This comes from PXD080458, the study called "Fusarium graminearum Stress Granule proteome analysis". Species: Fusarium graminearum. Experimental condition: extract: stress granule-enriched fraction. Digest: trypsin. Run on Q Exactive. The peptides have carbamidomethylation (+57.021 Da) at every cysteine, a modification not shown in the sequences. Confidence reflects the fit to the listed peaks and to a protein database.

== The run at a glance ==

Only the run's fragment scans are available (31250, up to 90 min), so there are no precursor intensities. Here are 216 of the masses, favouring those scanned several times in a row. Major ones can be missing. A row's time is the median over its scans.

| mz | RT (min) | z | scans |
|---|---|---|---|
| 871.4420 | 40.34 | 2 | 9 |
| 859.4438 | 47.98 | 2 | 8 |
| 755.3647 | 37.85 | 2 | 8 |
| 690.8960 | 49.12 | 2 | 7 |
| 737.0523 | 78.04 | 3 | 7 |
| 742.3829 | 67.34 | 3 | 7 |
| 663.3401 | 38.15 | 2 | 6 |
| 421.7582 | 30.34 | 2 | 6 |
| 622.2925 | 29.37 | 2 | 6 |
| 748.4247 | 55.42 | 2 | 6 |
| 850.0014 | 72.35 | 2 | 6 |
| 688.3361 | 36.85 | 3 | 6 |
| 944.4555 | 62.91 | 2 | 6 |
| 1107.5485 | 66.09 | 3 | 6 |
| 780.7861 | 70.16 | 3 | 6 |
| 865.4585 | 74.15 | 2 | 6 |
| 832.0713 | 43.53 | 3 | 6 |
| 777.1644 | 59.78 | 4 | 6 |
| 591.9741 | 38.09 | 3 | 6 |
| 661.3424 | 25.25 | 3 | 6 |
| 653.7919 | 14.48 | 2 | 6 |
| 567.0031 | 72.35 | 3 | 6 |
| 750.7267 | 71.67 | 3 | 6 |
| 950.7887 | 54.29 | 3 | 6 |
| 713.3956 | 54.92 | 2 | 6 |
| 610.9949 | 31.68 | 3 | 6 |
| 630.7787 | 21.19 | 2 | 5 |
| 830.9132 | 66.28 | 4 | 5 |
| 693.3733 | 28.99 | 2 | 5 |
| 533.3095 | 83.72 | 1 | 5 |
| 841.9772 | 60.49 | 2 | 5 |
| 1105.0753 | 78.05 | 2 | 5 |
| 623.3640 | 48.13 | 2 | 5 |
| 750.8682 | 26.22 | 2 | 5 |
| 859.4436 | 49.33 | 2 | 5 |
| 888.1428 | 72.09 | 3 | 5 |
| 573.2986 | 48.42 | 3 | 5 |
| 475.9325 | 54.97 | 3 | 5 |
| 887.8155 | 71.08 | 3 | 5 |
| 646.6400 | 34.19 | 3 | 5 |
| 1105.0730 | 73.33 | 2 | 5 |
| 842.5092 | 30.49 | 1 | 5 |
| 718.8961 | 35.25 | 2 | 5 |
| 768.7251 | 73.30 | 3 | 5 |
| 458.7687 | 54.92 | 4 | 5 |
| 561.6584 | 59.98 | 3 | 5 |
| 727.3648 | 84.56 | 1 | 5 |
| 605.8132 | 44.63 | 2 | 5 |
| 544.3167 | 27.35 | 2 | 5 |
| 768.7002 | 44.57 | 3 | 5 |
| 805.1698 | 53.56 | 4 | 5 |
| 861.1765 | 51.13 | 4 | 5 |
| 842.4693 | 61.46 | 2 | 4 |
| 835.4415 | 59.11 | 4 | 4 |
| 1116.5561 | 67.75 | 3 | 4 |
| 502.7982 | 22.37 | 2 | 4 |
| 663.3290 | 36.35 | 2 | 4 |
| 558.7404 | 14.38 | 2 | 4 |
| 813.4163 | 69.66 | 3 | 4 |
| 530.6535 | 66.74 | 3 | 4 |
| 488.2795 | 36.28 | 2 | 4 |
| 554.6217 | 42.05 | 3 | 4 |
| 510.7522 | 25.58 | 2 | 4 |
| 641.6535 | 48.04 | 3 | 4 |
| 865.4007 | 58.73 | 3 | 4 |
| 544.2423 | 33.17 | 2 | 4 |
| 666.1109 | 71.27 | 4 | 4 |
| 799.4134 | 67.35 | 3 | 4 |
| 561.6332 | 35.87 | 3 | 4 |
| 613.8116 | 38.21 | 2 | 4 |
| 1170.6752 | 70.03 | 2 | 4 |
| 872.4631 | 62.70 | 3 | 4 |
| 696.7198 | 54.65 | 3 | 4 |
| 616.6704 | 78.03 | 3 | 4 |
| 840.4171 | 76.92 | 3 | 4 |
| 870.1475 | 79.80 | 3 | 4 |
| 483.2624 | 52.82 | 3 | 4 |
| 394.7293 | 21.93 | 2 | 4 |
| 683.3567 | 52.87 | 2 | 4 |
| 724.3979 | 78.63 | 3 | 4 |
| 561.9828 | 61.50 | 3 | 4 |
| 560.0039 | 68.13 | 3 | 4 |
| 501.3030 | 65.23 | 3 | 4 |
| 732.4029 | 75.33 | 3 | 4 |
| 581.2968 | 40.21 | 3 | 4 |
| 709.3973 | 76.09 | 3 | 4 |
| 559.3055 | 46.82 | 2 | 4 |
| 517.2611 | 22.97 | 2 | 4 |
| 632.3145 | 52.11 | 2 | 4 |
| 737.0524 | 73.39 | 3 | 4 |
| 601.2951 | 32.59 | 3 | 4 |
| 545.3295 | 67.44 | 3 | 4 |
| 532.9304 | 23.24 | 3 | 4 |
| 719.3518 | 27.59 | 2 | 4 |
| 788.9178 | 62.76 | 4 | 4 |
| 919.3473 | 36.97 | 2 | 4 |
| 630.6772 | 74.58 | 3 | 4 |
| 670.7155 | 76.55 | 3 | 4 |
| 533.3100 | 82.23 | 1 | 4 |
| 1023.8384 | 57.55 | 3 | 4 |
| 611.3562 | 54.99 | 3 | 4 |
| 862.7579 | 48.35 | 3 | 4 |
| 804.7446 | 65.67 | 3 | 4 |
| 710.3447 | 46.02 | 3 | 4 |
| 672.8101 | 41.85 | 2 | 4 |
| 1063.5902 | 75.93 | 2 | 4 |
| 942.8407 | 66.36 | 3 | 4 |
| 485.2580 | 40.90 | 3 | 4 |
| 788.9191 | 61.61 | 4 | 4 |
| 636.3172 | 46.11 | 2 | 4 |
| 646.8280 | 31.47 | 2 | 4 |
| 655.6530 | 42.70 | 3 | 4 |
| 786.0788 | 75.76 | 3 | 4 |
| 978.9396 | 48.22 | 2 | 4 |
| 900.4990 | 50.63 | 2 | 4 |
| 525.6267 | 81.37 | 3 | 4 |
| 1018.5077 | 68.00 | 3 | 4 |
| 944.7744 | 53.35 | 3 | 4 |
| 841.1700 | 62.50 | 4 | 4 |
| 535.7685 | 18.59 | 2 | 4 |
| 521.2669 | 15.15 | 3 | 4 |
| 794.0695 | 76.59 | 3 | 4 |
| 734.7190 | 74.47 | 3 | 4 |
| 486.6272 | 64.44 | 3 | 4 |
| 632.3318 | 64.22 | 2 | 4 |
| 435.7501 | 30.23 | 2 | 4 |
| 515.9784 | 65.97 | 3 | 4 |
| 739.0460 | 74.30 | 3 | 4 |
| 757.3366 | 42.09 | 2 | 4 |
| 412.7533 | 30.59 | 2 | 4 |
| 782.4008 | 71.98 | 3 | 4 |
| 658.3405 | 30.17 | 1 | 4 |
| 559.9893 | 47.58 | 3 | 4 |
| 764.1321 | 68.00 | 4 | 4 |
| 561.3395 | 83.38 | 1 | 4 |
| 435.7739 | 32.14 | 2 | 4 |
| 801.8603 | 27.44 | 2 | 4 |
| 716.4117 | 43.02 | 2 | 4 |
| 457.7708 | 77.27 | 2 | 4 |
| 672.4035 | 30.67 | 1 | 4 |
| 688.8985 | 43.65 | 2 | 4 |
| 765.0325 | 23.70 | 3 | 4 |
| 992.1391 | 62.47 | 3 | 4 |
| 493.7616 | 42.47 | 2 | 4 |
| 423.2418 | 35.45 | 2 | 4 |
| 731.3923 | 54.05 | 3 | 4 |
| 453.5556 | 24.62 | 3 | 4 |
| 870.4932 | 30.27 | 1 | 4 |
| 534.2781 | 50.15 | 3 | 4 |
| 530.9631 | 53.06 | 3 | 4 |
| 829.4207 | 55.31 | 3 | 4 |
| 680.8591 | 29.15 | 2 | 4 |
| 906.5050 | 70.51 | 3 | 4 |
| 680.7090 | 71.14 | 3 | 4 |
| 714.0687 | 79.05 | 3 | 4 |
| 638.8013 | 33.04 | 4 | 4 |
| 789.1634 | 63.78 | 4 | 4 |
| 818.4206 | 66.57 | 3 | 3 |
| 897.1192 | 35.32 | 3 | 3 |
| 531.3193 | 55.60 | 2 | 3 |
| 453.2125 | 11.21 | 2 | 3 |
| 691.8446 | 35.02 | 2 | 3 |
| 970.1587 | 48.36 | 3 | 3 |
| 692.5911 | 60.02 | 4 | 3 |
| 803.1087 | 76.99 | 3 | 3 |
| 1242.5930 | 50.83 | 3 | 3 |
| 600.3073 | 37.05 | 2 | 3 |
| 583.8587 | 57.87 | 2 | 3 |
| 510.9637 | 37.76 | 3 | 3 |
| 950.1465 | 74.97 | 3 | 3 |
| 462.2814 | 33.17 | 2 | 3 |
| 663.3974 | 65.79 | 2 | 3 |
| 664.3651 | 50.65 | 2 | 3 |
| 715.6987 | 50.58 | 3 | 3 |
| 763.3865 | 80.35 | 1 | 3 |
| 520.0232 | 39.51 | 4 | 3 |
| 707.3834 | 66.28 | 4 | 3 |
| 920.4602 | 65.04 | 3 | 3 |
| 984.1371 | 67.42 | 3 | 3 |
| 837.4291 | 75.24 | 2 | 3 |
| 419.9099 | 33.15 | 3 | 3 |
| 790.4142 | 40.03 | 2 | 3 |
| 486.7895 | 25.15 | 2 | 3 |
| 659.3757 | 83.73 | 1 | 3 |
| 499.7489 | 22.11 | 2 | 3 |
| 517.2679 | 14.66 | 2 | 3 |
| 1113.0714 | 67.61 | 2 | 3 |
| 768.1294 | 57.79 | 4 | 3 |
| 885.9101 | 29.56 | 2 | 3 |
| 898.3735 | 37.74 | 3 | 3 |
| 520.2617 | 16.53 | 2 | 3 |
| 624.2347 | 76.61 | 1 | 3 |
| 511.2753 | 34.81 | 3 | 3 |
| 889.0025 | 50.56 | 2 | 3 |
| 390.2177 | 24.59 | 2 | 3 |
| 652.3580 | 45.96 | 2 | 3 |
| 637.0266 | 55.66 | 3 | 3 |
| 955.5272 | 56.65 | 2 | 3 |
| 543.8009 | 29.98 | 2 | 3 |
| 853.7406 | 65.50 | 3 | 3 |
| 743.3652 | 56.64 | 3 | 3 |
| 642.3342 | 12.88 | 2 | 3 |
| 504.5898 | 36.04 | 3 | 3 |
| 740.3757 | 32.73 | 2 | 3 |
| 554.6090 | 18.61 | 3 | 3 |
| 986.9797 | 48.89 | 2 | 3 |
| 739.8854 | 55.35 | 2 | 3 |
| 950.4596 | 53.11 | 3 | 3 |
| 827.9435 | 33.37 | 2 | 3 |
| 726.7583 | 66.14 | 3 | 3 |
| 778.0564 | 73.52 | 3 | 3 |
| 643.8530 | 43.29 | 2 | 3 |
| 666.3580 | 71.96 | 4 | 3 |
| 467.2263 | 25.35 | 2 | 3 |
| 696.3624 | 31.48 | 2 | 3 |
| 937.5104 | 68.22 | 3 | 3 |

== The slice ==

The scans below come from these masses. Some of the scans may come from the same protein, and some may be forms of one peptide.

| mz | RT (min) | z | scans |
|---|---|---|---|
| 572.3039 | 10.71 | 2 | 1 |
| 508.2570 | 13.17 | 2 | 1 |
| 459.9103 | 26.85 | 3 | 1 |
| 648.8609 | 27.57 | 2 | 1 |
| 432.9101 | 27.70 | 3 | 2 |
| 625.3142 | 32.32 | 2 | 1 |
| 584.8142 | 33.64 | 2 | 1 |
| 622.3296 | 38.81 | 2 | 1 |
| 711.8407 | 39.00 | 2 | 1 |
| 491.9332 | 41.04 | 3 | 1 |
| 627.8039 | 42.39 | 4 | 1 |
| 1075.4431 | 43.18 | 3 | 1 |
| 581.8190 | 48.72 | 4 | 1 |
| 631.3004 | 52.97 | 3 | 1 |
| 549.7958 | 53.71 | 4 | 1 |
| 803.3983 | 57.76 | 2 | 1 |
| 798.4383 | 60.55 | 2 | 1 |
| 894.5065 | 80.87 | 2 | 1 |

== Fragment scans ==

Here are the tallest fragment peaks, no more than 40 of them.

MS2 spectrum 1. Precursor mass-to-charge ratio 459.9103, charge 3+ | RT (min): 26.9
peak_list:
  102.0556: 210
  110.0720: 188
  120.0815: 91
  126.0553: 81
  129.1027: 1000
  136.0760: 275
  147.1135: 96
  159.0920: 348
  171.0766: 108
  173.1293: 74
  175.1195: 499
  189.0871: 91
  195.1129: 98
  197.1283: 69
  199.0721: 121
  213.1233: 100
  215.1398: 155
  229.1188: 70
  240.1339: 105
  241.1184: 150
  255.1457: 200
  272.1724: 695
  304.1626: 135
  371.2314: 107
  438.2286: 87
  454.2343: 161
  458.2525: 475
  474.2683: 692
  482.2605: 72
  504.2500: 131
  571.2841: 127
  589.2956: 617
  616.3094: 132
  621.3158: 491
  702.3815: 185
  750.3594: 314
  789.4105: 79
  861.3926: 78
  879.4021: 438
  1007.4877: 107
Ions assigned: {"175.1195": "y_1 +R", "272.1724": "y_2 +P", "458.2525": "y_3 +W", "621.3158": "y_4 +Y", "750.3594": "y_5 +E", "879.4021": "y_6 +E", "504.2500": "y_7++ +K", "371.2314": "b_3 +KEL", "255.1457": "y_2-NH3", "861.3926": "y_6-H2O", "616.3094": "y_9-H2O++", "240.1339": "b_2-H2O", "241.1184": "b_2-NH3", "454.2343": "p-NH3+++", "102.0556": "immonium E", "136.0760": "immonium Y", "159.0920": "immonium W"}
ID: KELKEEYWPR (prob. 0.99)
From: CS domain-containing protein (FUG_LOCUS296754, A0A2H3H1J7, Gibberella zeae)
Probably mixed in: ESLDGLER (2+), giving y_2 304.1626, y_4 474.2683, y_5 589.2956, y_6 702.3815, y_7 789.4105

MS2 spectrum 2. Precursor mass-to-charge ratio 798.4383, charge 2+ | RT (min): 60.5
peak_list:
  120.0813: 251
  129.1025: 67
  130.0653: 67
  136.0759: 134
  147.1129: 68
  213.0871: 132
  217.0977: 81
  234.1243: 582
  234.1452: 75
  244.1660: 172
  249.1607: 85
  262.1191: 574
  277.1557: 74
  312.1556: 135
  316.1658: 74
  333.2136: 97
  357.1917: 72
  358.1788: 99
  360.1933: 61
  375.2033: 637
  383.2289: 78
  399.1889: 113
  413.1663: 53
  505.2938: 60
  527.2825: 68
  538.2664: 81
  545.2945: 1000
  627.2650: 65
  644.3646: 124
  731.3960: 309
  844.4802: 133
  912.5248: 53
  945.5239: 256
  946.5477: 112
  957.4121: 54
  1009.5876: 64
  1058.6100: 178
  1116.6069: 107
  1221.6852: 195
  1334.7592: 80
Ions assigned: {"147.1129": "y_1 +K", "234.1452": "y_2 +S", "333.2136": "y_3 +V", "545.2945": "y_5 +PD", "644.3646": "y_6 +V", "731.3960": "y_7 +S", "844.4802": "y_8 +I", "945.5239": "y_9 +T", "1058.6100": "y_10 +L", "1221.6852": "y_11 +Y", "1334.7592": "y_12 +I", "262.1191": "b_2 +NF", "375.2033": "b_3 +I", "538.2664": "b_4 +Y", "129.1025": "y_1-H2O", "527.2825": "y_5-H2O", "357.1917": "b_3-H2O", "358.1788": "b_3-NH3", "234.1243": "a_2", "213.0871": "internal-PD", "249.1607": "internal-IY-CO", "277.1557": "internal-IY", "312.1556": "internal-VPD", "399.1889": "internal-SVPD", "120.0813": "immonium F", "136.0759": "immonium Y"}
ID: NFIYLTISVPDVSK (prob. 0.99)
From: CS domain-containing protein (FUG_LOCUS296754, A0A2H3H1J7, Gibberella zeae)

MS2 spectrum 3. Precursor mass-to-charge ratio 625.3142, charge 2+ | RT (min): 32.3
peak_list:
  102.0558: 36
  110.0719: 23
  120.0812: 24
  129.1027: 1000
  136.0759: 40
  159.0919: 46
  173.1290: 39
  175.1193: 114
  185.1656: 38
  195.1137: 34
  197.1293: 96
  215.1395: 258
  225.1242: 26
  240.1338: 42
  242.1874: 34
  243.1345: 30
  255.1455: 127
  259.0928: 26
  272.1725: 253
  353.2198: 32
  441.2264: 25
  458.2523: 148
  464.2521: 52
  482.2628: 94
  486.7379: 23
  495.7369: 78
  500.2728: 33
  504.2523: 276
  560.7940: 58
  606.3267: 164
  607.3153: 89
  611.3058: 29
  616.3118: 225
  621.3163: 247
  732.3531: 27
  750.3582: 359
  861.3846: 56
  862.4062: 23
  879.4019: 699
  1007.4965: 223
Compared with scan 1, the neutral mass is about 128.10 Da lighter. Shared peaks include that scan's y_1, y_2, y_3, y_4, y_5, y_6 and y_7++. Shifted by that mass: scan 1's b_3 to 243.1345 (b_2 here).
Ions assigned: {"175.1193": "y_1 +R", "272.1725": "y_2 +P", "458.2523": "y_3 +W", "621.3163": "y_4 +Y", "750.3582": "y_5 +E", "879.4019": "y_6 +E", "1007.4965": "y_7 +K", "504.2523": "y_7++", "560.7940": "y_8++ +L", "243.1345": "b_2 +EL", "500.2728": "b_4 +KE", "255.1455": "y_2-NH3", "441.2264": "y_3-NH3", "732.3531": "y_5-H2O", "861.3846": "y_6-H2O", "495.7369": "y_7-NH3++", "225.1242": "b_2-H2O", "353.2198": "b_3-H2O", "482.2628": "b_4-H2O", "611.3058": "b_5-H2O", "102.0558": "a_1", "215.1395": "a_2", "616.3118": "p-H2O++", "242.1874": "internal-LK", "259.0928": "internal-EE", "136.0759": "immonium Y", "159.0919": "immonium W"}
ID: ELKEEYWPR (prob. 0.99)
From: CS domain-containing protein (FUG_LOCUS296754, A0A2H3H1J7, Gibberella zeae)

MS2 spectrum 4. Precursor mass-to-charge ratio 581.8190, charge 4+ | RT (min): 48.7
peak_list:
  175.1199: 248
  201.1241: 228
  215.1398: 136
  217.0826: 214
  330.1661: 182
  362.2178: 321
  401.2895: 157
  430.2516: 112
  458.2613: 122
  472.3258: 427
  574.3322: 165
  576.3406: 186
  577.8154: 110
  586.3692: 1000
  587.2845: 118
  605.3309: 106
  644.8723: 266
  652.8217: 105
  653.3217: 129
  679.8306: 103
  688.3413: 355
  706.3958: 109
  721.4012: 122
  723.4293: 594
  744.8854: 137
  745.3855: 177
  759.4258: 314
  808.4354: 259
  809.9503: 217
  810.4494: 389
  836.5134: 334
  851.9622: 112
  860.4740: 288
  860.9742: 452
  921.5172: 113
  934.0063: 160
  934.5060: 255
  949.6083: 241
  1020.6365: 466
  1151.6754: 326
Ions assigned: {"175.1199": "y_1 +R", "401.2895": "y_3 +II", "472.3258": "y_4 +A", "586.3692": "y_5 +N", "723.4293": "y_6 +H", "362.2178": "y_6++", "836.5134": "y_7 +L", "1020.6365": "y_9 +AL", "1151.6754": "y_10 +M", "576.3406": "y_10++", "644.8723": "y_11++ +H", "430.2516": "y_11+++", "759.4258": "y_14++ +GAT", "809.9503": "y_15++ +T", "860.4740": "y_16++ +T", "934.0063": "y_17++ +F", "458.2613": "b_4", "605.3309": "b_5 +F", "652.8217": "b_12++", "688.3413": "b_13++ +A", "744.8854": "b_14++ +L", "706.3958": "y_6-NH3", "851.9622": "y_16-NH3++", "679.8306": "b_13-NH3++", "217.0826": "internal-TD", "330.1661": "internal-TDL", "653.3217": "b_12++ isotope", "745.3855": "b_14++ isotope", "810.4494": "y_15++ isotope", "860.9742": "y_16++ isotope", "934.5060": "y_17++ isotope"}
ID: KTDLFTTGATHMALLHNAIIR (prob. 0.99)
From: Hemerythrin-like domain-containing protein (FUG_LOCUS258146, A0A2H3HNF6, Gibberella zeae)

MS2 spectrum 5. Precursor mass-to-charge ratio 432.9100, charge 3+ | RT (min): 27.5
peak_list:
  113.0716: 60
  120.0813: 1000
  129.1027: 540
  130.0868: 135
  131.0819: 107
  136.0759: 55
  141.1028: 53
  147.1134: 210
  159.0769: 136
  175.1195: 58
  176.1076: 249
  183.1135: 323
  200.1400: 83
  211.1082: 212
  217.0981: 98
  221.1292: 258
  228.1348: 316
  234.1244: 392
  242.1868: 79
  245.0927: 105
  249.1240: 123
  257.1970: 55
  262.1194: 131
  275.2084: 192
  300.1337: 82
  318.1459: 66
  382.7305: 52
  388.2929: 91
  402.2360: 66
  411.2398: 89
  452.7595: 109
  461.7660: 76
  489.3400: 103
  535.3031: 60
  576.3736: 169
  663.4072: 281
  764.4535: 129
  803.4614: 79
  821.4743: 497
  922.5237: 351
Ions assigned: {"147.1134": "y_1 +K", "275.2084": "y_2 +K", "388.2929": "y_3 +L", "489.3400": "y_4 +T", "576.3736": "y_5 +S", "663.4072": "y_6 +S", "764.4535": "y_7 +T", "382.7305": "y_7++", "821.4743": "y_8 +G", "411.2398": "y_8++", "922.5237": "y_9 +T", "461.7660": "y_9++", "535.3031": "y_10++ +F", "228.1348": "b_2 +LN", "129.1027": "y_1-H2O", "130.0868": "y_1-NH3", "257.1970": "y_2-H2O", "803.4614": "y_8-H2O", "402.2360": "y_8-H2O++", "452.7595": "y_9-H2O++", "211.1082": "b_2-NH3", "200.1400": "a_2", "131.0819": "internal-TG-CO", "159.0769": "internal-TG", "221.1292": "internal-FT-CO", "234.1244": "internal-NF-CO", "242.1868": "internal-LK", "249.1240": "internal-FT", "262.1194": "internal-NF", "120.0813": "immonium F"}
ID: LNFTGTSSTLKK (prob. 0.99)
From: CS domain-containing protein (FUG_LOCUS296754, A0A2H3H1J7, Gibberella zeae)

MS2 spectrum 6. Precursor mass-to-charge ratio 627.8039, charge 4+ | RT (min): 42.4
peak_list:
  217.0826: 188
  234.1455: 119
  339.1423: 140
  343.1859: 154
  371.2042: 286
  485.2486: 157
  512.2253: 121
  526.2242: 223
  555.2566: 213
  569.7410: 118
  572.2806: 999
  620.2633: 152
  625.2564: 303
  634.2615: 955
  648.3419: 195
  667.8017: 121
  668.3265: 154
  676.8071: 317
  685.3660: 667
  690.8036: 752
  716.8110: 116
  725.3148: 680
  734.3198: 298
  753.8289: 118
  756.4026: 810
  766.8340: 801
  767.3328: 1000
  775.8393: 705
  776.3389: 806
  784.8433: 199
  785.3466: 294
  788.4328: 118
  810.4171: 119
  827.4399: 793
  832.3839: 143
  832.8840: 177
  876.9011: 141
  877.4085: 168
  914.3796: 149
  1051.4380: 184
Ions assigned: {"234.1455": "y_2 +SK", "371.2042": "y_3 +H", "485.2486": "y_4 +N", "572.2806": "y_5 +S", "685.3660": "y_6 +L", "343.1859": "y_6++", "756.4026": "y_7 +A", "827.4399": "y_8 +A", "217.0826": "b_2 +TD", "914.3796": "b_7", "1051.4380": "b_8 +H", "526.2242": "b_8++", "569.7410": "b_9++ +S", "634.2615": "b_10++ +E", "690.8036": "b_11++ +I", "734.3198": "b_12++ +S", "784.8433": "b_13++ +T", "876.9011": "b_15++ +IA", "555.2566": "y_5-NH3", "810.4171": "y_8-NH3", "625.2564": "b_10-H2O++", "725.3148": "b_12-H2O++", "775.8393": "b_13-H2O++", "832.3839": "b_14-H2O++", "339.1423": "internal-SNH", "776.3389": "b_13-H2O++ isotope", "785.3466": "b_13++ isotope", "832.8840": "b_14-H2O++ isotope", "877.4085": "b_15++ isotope"}
ID: TDFEHHFHSEISTIAALSNHSK (prob. 0.99)
From: Hemerythrin-like domain-containing protein (FUG_LOCUS258146, A0A2H3HNF6, Gibberella zeae)

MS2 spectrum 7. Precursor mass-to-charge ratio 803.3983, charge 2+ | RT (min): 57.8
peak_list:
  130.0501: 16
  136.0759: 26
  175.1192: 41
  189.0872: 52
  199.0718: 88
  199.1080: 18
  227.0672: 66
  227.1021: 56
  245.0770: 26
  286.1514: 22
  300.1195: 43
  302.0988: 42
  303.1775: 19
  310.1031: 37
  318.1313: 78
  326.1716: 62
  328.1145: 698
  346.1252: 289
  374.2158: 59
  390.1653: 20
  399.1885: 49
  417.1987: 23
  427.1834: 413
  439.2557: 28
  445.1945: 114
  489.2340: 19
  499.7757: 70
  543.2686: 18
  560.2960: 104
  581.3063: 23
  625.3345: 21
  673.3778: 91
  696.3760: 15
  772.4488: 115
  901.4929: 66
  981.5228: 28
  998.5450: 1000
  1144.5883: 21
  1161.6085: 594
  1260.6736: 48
Ions assigned: {"175.1192": "y_1 +R", "303.1775": "y_2 +Q", "374.2158": "y_3 +A", "560.2960": "y_4 +W", "673.3778": "y_5 +L", "772.4488": "y_6 +V", "901.4929": "y_7 +E", "998.5450": "y_8 +P", "499.7757": "y_8++", "1161.6085": "y_9 +Y", "581.3063": "y_9++", "1260.6736": "y_10 +V", "130.0501": "b_1 +[Acetyl]-S", "245.0770": "b_2 +D", "346.1252": "b_3 +T", "445.1945": "b_4 +V", "286.1514": "y_2-NH3", "543.2686": "y_4-NH3", "981.5228": "y_8-NH3", "1144.5883": "y_9-NH3", "227.0672": "b_2-H2O", "328.1145": "b_3-H2O", "427.1834": "b_4-H2O", "318.1313": "a_3", "417.1987": "a_4", "199.1080": "internal-PE-CO", "227.1021": "internal-PE", "326.1716": "internal-PEV", "390.1653": "internal-YPE", "439.2557": "internal-PEVL", "489.2340": "internal-VYPE", "625.3345": "internal-PEVLW", "696.3760": "internal-PEVLWA", "136.0759": "immonium Y"}
ID: [Acetyl]-SDTVYPEVLWAQR (prob. 0.99)
From: CS domain-containing protein (FUG_LOCUS296754, A0A2H3H1J7, Gibberella zeae)

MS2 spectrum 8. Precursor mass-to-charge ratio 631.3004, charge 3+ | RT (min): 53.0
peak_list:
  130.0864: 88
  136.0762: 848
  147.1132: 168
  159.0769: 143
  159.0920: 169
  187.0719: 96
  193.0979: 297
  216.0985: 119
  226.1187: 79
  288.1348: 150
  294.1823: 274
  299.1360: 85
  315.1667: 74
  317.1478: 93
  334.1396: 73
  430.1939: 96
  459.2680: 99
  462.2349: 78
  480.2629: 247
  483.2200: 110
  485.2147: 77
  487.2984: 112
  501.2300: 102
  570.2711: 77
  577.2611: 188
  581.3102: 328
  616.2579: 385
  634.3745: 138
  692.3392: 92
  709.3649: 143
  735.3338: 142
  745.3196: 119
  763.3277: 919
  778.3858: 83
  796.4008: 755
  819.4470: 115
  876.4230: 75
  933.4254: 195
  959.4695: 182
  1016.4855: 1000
Ions assigned: {"147.1132": "y_1 +K", "294.1823": "y_2 +F", "480.2629": "y_3 +W", "581.3102": "y_4 +T", "709.3649": "y_5 +Q", "796.4008": "y_6 +S", "959.4695": "y_7 +Y", "1016.4855": "y_8 +G", "187.0719": "b_2 +DA", "430.1939": "b_4 +DK", "501.2300": "b_5 +A", "616.2579": "b_6 +D", "763.3277": "b_7 +F", "933.4254": "b_9 +IG", "130.0864": "y_1-NH3", "692.3392": "y_5-NH3", "778.3858": "y_6-H2O", "483.2200": "b_5-H2O", "745.3196": "b_7-H2O", "159.0769": "a_2", "735.3338": "a_7", "216.0985": "internal-SQ", "288.1348": "internal-TW", "299.1360": "internal-SQT-H2O", "315.1667": "internal-ADK", "317.1478": "internal-SQT", "334.1396": "internal-ADF", "462.2349": "internal-KADF", "136.0762": "immonium Y", "159.0920": "immonium W"}
ID: DADKADFIGYSQTWFK (prob. 0.99)
From: Hemerythrin-like domain-containing protein (FUG_LOCUS258146, A0A2H3HNF6, Gibberella zeae)

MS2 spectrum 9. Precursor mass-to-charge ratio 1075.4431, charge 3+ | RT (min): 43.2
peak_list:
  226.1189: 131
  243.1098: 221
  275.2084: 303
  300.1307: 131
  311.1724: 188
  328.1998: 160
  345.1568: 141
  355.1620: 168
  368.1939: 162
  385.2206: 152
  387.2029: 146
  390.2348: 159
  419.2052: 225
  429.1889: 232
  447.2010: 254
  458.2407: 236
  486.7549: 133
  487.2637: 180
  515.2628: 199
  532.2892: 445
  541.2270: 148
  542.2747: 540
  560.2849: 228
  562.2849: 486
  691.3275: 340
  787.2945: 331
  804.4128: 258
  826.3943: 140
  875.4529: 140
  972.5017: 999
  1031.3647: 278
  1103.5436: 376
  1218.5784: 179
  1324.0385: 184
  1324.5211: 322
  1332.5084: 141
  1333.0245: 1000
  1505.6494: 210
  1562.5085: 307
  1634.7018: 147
Ions assigned: {"275.2084": "y_2 +KK", "390.2348": "y_3 +D", "562.2849": "y_5 +GD", "691.3275": "y_6 +E", "804.4128": "y_7 +L", "875.4529": "y_8 +A", "972.5017": "y_9 +P", "486.7549": "y_9++", "1103.5436": "y_10 +M", "1218.5784": "y_11 +D", "1505.6494": "y_14 +GDD", "1634.7018": "y_15 +E", "1333.0245": "y_25++", "560.2849": "b_7", "1324.5211": "y_25-NH3++", "542.2747": "b_7-H2O", "532.2892": "a_7", "226.1189": "internal-PGA", "243.1098": "internal-GGGA", "355.1620": "internal-PGAE", "541.2270": "internal-PGAEGE"}
ID: LGGGAGFPGAEGEMDEDEGDDDMPALEGDDKK (prob. 0.90)
From: CS domain-containing protein (FUG_LOCUS296754, A0A2H3H1J7, Gibberella zeae)

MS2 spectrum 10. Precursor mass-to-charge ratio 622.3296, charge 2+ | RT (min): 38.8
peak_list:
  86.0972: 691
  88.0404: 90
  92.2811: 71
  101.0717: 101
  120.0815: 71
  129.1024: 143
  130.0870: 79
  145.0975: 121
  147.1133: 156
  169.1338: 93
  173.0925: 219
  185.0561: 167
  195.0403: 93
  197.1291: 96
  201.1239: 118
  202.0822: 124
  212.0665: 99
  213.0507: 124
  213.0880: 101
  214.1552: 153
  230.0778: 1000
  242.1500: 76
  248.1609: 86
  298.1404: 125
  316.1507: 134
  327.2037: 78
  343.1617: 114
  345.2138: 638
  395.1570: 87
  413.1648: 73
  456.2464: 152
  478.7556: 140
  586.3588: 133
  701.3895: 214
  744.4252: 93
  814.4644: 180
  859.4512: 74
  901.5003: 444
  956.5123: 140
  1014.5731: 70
Ions assigned: {"147.1133": "y_1 +K", "248.1609": "y_2 +T", "345.2138": "y_3 +P", "586.3588": "y_5 +LQ", "701.3895": "y_6 +D", "814.4644": "y_7 +L", "901.5003": "y_8 +S", "230.0778": "b_2 +DN", "343.1617": "b_3 +I", "129.1024": "y_1-H2O", "130.0870": "y_1-NH3", "327.2037": "y_3-H2O", "456.2464": "y_4-NH3", "212.0665": "b_2-H2O", "213.0507": "b_2-NH3", "413.1648": "b_4-NH3", "88.0404": "a_1", "202.0822": "a_2", "201.1239": "internal-IS", "214.1552": "internal-LQ-CO", "242.1500": "internal-LQ", "298.1404": "internal-SLD-H2O", "316.1507": "internal-SLD", "86.0972": "immonium L/I", "101.0717": "immonium Q"}
ID: DNISLDLQPTK (prob. 0.99)
From: CS domain-containing protein (FUG_LOCUS296754, A0A2H3H1J7, Gibberella zeae)

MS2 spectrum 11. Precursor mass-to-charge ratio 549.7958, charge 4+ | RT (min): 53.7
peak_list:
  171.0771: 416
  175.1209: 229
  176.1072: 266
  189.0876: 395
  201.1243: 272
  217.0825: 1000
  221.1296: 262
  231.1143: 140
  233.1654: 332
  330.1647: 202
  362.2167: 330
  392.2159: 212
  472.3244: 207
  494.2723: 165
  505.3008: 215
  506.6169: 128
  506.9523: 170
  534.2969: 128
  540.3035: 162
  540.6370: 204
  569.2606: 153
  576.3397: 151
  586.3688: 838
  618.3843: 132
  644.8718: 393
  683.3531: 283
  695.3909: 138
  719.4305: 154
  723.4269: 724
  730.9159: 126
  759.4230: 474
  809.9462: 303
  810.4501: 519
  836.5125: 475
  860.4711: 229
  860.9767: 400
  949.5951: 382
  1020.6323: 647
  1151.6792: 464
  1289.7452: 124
Relative to scan 4, this peptide measures about 128.09 Da lighter. Shared peaks include that scan's y_7, y_9, y_10, y_10++, y_11++, y_14++, y_15++ and y_16++. Shifted by that mass: scan 4's b_4 to 330.1647 (b_3 here).
Ions assigned: {"175.1209": "y_1 +R", "472.3244": "y_4 +AII", "586.3688": "y_5 +N", "723.4269": "y_6 +H", "362.2167": "y_6++", "836.5125": "y_7 +L", "949.5951": "y_8 +L", "1020.6323": "y_9 +A", "1151.6792": "y_10 +M", "576.3397": "y_10++", "644.8718": "y_11++ +H", "695.3909": "y_12++ +T", "730.9159": "y_13++ +A", "759.4230": "y_14++ +G", "506.6169": "y_14+++", "809.9462": "y_15++ +T", "540.3035": "y_15+++", "860.4711": "y_16++ +T", "217.0825": "b_2 +TD", "330.1647": "b_3 +L", "189.0876": "a_2", "506.9523": "y_14+++ isotope", "540.6370": "y_15+++ isotope", "810.4501": "y_15++ isotope", "860.9767": "y_16++ isotope"}
ID: TDLFTTGATHMALLHNAIIR (prob. 0.99)
From: Hemerythrin-like domain-containing protein (FUG_LOCUS258146, A0A2H3HNF6, Gibberella zeae)

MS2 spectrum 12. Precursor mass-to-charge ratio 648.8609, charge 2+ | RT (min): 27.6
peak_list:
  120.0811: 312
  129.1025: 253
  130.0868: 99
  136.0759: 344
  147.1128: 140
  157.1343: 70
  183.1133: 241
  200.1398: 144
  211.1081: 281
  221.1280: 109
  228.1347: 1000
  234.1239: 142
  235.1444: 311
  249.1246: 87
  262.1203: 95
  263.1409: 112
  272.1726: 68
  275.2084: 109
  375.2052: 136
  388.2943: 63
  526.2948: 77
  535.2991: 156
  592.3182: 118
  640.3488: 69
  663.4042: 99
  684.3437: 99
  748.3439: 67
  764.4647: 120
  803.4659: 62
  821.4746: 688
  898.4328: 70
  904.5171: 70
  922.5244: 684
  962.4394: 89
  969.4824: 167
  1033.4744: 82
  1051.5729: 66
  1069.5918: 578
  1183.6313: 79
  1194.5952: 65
The same neutral mass as scan 5, in a different charge state and at about the same time. Shared peaks include that scan's b_2, y_1, y_2, y_3, y_6, y_8, y_9 and y_10++.
Ions assigned: {"147.1128": "y_1 +K", "275.2084": "y_2 +K", "388.2943": "y_3 +L", "663.4042": "y_6 +SST", "821.4746": "y_8 +GT", "922.5244": "y_9 +T", "1069.5918": "y_10 +F", "535.2991": "y_10++", "1183.6313": "y_11 +N", "592.3182": "y_11++", "228.1347": "b_2 +LN", "375.2052": "b_3 +F", "129.1025": "y_1-H2O", "130.0868": "y_1-NH3", "803.4659": "y_8-H2O", "904.5171": "y_9-H2O", "1051.5729": "y_10-H2O", "526.2948": "y_10-H2O++", "211.1081": "b_2-NH3", "200.1398": "a_2", "640.3488": "p-NH3++", "221.1280": "internal-FT-CO", "234.1239": "internal-NF-CO", "249.1246": "internal-FT", "262.1203": "internal-NF", "120.0811": "immonium F"}
ID: LNFTGTSSTLKK (prob. 0.99)
From: CS domain-containing protein (FUG_LOCUS296754, A0A2H3H1J7, Gibberella zeae)

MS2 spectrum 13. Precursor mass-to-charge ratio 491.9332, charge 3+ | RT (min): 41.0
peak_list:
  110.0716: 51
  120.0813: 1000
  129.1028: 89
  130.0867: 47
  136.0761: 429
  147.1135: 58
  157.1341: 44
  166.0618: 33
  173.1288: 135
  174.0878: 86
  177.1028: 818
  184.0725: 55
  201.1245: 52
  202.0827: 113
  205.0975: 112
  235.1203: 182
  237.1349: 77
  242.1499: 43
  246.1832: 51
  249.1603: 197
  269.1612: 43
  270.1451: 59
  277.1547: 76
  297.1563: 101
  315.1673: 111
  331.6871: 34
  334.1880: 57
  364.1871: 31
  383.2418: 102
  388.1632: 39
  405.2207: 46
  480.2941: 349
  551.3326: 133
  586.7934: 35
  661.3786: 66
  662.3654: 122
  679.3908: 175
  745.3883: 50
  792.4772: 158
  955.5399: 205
Ions assigned: {"147.1135": "y_1 +K", "246.1832": "y_2 +V", "383.2418": "y_3 +H", "480.2941": "y_4 +P", "551.3326": "y_5 +A", "679.3908": "y_6 +Q", "792.4772": "y_7 +L", "955.5399": "y_8 +Y", "205.0975": "b_2 +GF", "129.1028": "y_1-H2O", "130.0867": "y_1-NH3", "662.3654": "y_6-NH3", "331.6871": "y_6-NH3++", "388.1632": "b_4-H2O", "177.1028": "a_2", "173.1288": "internal-SI-CO", "174.0878": "internal-NS-CO", "184.0725": "internal-NS-H2O", "201.1245": "internal-SI", "202.0827": "internal-NS", "235.1203": "internal-PH", "237.1349": "internal-HV", "242.1499": "internal-LQ", "249.1603": "internal-IY-CO", "277.1547": "internal-IY", "297.1563": "internal-QAP", "315.1673": "internal-NSI", "334.1880": "internal-PHV", "364.1871": "internal-SIY", "110.0716": "immonium H", "120.0813": "immonium F", "136.0761": "immonium Y"}
ID: GFNSIYLQAPHVK (prob. 0.99)
From: Hemerythrin-like domain-containing protein (FUG_LOCUS258146, A0A2H3HNF6, Gibberella zeae)

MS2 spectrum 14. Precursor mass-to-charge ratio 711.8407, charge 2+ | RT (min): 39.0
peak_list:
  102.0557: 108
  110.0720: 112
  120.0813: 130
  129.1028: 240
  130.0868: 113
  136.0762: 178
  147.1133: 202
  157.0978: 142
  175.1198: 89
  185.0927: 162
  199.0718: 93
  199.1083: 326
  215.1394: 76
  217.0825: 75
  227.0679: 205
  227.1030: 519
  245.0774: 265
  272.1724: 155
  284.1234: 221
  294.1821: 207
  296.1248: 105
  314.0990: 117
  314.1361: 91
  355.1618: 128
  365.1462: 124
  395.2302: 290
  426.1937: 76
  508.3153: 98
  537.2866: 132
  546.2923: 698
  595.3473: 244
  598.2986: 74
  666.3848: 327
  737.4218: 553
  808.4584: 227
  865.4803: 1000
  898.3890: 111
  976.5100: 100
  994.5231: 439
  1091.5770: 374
Ions assigned: {"147.1133": "y_1 +K", "294.1821": "y_2 +F", "395.2302": "y_3 +T", "508.3153": "y_4 +L", "595.3473": "y_5 +S", "666.3848": "y_6 +A", "737.4218": "y_7 +A", "808.4584": "y_8 +A", "865.4803": "y_9 +G", "994.5231": "y_10 +E", "1091.5770": "y_11 +P", "546.2923": "y_11++", "245.0774": "b_2 +ED", "129.1028": "y_1-H2O", "130.0868": "y_1-NH3", "976.5100": "y_10-H2O", "537.2866": "y_11-H2O++", "227.0679": "b_2-H2O", "314.0990": "b_3-H2O", "102.0557": "a_1", "217.0825": "a_2", "157.0978": "internal-SP-CO", "185.0927": "internal-SP", "199.1083": "internal-PE-CO", "215.1394": "internal-LT", "227.1030": "internal-PE", "284.1234": "internal-PEG", "296.1248": "internal-SPE-H2O", "314.1361": "internal-SPE", "355.1618": "internal-PEGA", "120.0813": "immonium F"}
ID: EDSPEGAAASLTFK (prob. 0.99)
From: Hemerythrin-like domain-containing protein (FUG_LOCUS258146, A0A2H3HNF6, Gibberella zeae)

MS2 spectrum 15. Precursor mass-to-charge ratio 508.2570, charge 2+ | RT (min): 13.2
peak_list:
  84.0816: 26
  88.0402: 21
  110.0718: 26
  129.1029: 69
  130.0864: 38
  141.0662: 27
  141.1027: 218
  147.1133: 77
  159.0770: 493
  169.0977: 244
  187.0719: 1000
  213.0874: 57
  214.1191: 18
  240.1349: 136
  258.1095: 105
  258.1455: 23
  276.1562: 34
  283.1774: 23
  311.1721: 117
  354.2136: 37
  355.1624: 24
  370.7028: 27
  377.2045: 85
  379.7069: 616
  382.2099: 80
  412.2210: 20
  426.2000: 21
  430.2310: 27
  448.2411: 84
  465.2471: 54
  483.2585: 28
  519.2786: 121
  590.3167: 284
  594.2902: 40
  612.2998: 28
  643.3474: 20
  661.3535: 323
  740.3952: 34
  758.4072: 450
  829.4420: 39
Ions assigned: {"147.1133": "y_1 +K", "276.1562": "y_2 +E", "377.2045": "y_3 +T", "448.2411": "y_4 +A", "519.2786": "y_5 +A", "590.3167": "y_6 +A", "661.3535": "y_7 +A", "758.4072": "y_8 +P", "379.7069": "y_8++", "829.4420": "y_9 +A", "187.0719": "b_2 +DA", "258.1095": "b_3 +A", "355.1624": "b_4 +P", "426.2000": "b_5 +A", "129.1029": "y_1-H2O", "130.0864": "y_1-NH3", "258.1455": "y_2-H2O", "430.2310": "y_4-H2O", "643.3474": "y_7-H2O", "740.3952": "y_8-H2O", "370.7028": "y_8-H2O++", "88.0402": "a_1", "159.0770": "a_2", "141.1027": "internal-AP-CO", "169.0977": "internal-AP", "214.1191": "internal-AAA", "240.1349": "internal-AAP", "311.1721": "internal-AAPA", "382.2099": "internal-PAAAA", "483.2585": "internal-PAAAAT", "84.0816": "immonium K-NH3"}
ID: DAAPAAAATEK (prob. 0.99)
From: CS domain-containing protein (FUG_LOCUS296754, A0A2H3H1J7, Gibberella zeae)

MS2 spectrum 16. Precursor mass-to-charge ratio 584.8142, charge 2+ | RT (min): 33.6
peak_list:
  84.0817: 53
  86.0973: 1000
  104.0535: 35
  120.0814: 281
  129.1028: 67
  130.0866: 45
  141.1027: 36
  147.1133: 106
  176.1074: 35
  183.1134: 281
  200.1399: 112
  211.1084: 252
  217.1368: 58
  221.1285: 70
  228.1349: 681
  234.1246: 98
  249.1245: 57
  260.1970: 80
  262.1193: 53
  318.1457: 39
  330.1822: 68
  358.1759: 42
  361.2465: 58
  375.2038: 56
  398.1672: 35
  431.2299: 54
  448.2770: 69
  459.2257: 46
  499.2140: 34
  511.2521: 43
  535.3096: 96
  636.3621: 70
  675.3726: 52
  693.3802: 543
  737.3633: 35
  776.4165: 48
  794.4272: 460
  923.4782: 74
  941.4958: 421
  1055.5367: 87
Compared with scan 12, the neutral mass is about 128.09 Da lighter. The peaks in common include that scan's b_2, b_3 and y_1. Shifted by that mass: that scan's y_3 to 260.1970 (y_2 here), y_6 to 535.3096 (y_5 here), y_8 to 693.3802 (y_7 here), y_9 to 794.4272 (y_8 here), y_10 to 941.4958 (y_9 here).
Ions assigned: {"147.1133": "y_1 +K", "260.1970": "y_2 +L", "361.2465": "y_3 +T", "448.2770": "y_4 +S", "535.3096": "y_5 +S", "636.3621": "y_6 +T", "693.3802": "y_7 +G", "794.4272": "y_8 +T", "941.4958": "y_9 +F", "1055.5367": "y_10 +N", "228.1349": "b_2 +LN", "375.2038": "b_3 +F", "129.1028": "y_1-H2O", "130.0866": "y_1-NH3", "675.3726": "y_7-H2O", "776.4165": "y_8-H2O", "923.4782": "y_9-H2O", "211.1084": "b_2-NH3", "358.1759": "b_3-NH3", "459.2257": "b_4-NH3", "200.1399": "a_2", "221.1285": "internal-FT-CO", "234.1246": "internal-NF-CO", "249.1245": "internal-FT", "262.1193": "internal-NF", "84.0817": "immonium K-NH3", "86.0973": "immonium L/I", "120.0814": "immonium F"}
ID: LNFTGTSSTLK (prob. 0.99)
From: CS domain-containing protein (FUG_LOCUS296754, A0A2H3H1J7, Gibberella zeae)

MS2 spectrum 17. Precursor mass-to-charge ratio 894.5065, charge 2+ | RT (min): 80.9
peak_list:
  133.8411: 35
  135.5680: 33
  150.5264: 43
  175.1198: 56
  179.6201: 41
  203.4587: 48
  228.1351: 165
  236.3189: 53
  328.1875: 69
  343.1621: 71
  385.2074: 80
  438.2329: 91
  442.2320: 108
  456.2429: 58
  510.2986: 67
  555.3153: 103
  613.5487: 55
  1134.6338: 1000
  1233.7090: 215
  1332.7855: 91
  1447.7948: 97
Ions assigned: {"175.1198": "y_1 +R", "1134.6338": "y_9", "1233.7090": "y_10 +V", "1332.7855": "y_11 +V", "1447.7948": "y_12 +D", "228.1351": "b_3 +AGV", "456.2429": "b_5 +LD", "555.3153": "b_6 +V", "438.2329": "b_5-H2O", "328.1875": "internal-VLD", "343.1621": "internal-NLD", "385.2074": "internal-GVLD"}
ID: AGVLDVVPFFLLNLDR (prob. 0.90)
From: Hemerythrin-like domain-containing protein (FUG_LOCUS258146, A0A2H3HNF6, Gibberella zeae)

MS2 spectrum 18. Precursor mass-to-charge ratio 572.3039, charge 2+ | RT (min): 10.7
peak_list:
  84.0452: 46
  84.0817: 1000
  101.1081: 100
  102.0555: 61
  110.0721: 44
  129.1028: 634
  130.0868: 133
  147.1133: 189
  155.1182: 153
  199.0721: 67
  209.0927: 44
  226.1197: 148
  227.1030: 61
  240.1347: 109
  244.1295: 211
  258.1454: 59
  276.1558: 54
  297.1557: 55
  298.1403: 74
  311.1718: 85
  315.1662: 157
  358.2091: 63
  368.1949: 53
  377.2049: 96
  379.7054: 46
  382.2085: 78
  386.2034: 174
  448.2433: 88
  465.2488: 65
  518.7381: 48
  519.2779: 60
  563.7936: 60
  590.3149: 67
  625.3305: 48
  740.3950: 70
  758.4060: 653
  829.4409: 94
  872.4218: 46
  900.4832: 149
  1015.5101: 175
Relative to scan 15, the neutral mass is about 128.09 Da heavier. Recurring here: scan 15's y_2, y_3, y_4, y_5, y_6, y_8, y_8++ and y_9. Moved by the same mass: scan 15's b_2 to 315.1662 (b_3 here), b_3 to 386.2034 (b_4 here).
Ions assigned: {"147.1133": "y_1 +K", "276.1558": "y_2 +E", "377.2049": "y_3 +T", "448.2433": "y_4 +A", "519.2779": "y_5 +A", "590.3149": "y_6 +A", "758.4060": "y_8 +PA", "379.7054": "y_8++", "829.4409": "y_9 +A", "900.4832": "y_10 +A", "1015.5101": "y_11 +D", "244.1295": "b_2 +KD", "315.1662": "b_3 +A", "386.2034": "b_4 +A", "625.3305": "b_7 +PAA", "129.1028": "y_1-H2O", "130.0868": "y_1-NH3", "258.1454": "y_2-H2O", "740.3950": "y_8-H2O", "226.1197": "b_2-H2O", "227.1030": "b_2-NH3", "297.1557": "b_3-H2O", "298.1403": "b_3-NH3", "368.1949": "b_4-H2O", "465.2488": "b_5-H2O", "101.1081": "a_1", "358.2091": "a_4", "563.7936": "p-NH3++", "240.1347": "internal-AAP", "311.1718": "internal-AAPA", "382.2085": "internal-PAAAA", "84.0452": "immonium E-H2O", "84.0817": "immonium K-NH3", "102.0555": "immonium E"}
ID: KDAAPAAAATEK (prob. 0.99)
From: CS domain-containing protein (FUG_LOCUS296754, A0A2H3H1J7, Gibberella zeae)

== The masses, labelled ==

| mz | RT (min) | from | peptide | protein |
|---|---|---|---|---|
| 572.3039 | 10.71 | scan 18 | KDAAPAAAATEK | CS domain-containing protein (A0A2H3H1J7) |
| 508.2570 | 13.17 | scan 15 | DAAPAAAATEK | CS domain-containing protein (A0A2H3H1J7) |
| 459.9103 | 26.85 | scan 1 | KELKEEYWPR | CS domain-containing protein (A0A2H3H1J7) |
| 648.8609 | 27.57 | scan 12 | LNFTGTSSTLKK | CS domain-containing protein (A0A2H3H1J7) |
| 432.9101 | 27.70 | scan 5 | LNFTGTSSTLKK | CS domain-containing protein (A0A2H3H1J7) |
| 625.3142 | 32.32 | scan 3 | ELKEEYWPR | CS domain-containing protein (A0A2H3H1J7) |
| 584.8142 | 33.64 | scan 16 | LNFTGTSSTLK | CS domain-containing protein (A0A2H3H1J7) |
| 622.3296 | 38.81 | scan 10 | DNISLDLQPTK | CS domain-containing protein (A0A2H3H1J7) |
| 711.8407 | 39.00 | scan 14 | EDSPEGAAASLTFK | Hemerythrin-like domain-containing protein (A0A2H3HNF6) |
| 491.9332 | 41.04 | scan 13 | GFNSIYLQAPHVK | Hemerythrin-like domain-containing protein (A0A2H3HNF6) |
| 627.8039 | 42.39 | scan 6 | TDFEHHFHSEISTIAALSNHSK | Hemerythrin-like domain-containing protein (A0A2H3HNF6) |
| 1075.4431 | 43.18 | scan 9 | LGGGAGFPGAEGEMDEDEGDDDMPALEGDDKK | CS domain-containing protein (A0A2H3H1J7) |
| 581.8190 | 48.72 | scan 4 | KTDLFTTGATHMALLHNAIIR | Hemerythrin-like domain-containing protein (A0A2H3HNF6) |
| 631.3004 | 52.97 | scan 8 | DADKADFIGYSQTWFK | Hemerythrin-like domain-containing protein (A0A2H3HNF6) |
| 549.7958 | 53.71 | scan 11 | TDLFTTGATHMALLHNAIIR | Hemerythrin-like domain-containing protein (A0A2H3HNF6) |
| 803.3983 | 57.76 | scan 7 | [Acetyl]-SDTVYPEVLWAQR | CS domain-containing protein (A0A2H3H1J7) |
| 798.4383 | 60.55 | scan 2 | NFIYLTISVPDVSK | CS domain-containing protein (A0A2H3H1J7) |
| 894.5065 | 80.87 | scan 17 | AGVLDVVPFFLLNLDR | Hemerythrin-like domain-containing protein (A0A2H3HNF6) |

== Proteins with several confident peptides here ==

- Scans 1, 2, 3, 5, 7, 9, 10, 12, 15, 16 and 18: 10 peptides of CS domain-containing protein (FUG_LOCUS296754, A0A2H3H1J7, Gibberella zeae). These scans cover residues 2-14, 23-59, 92-101 and 171-213 of its 215 residues.
- Scans 4, 6, 8, 11, 13, 14 and 17: 7 peptides of Hemerythrin-like domain-containing protein (FUG_LOCUS258146, A0A2H3HNF6, Gibberella zeae). These scans cover residues 57-106, 177-198, 202-215 and 225-240 of its 295 residues.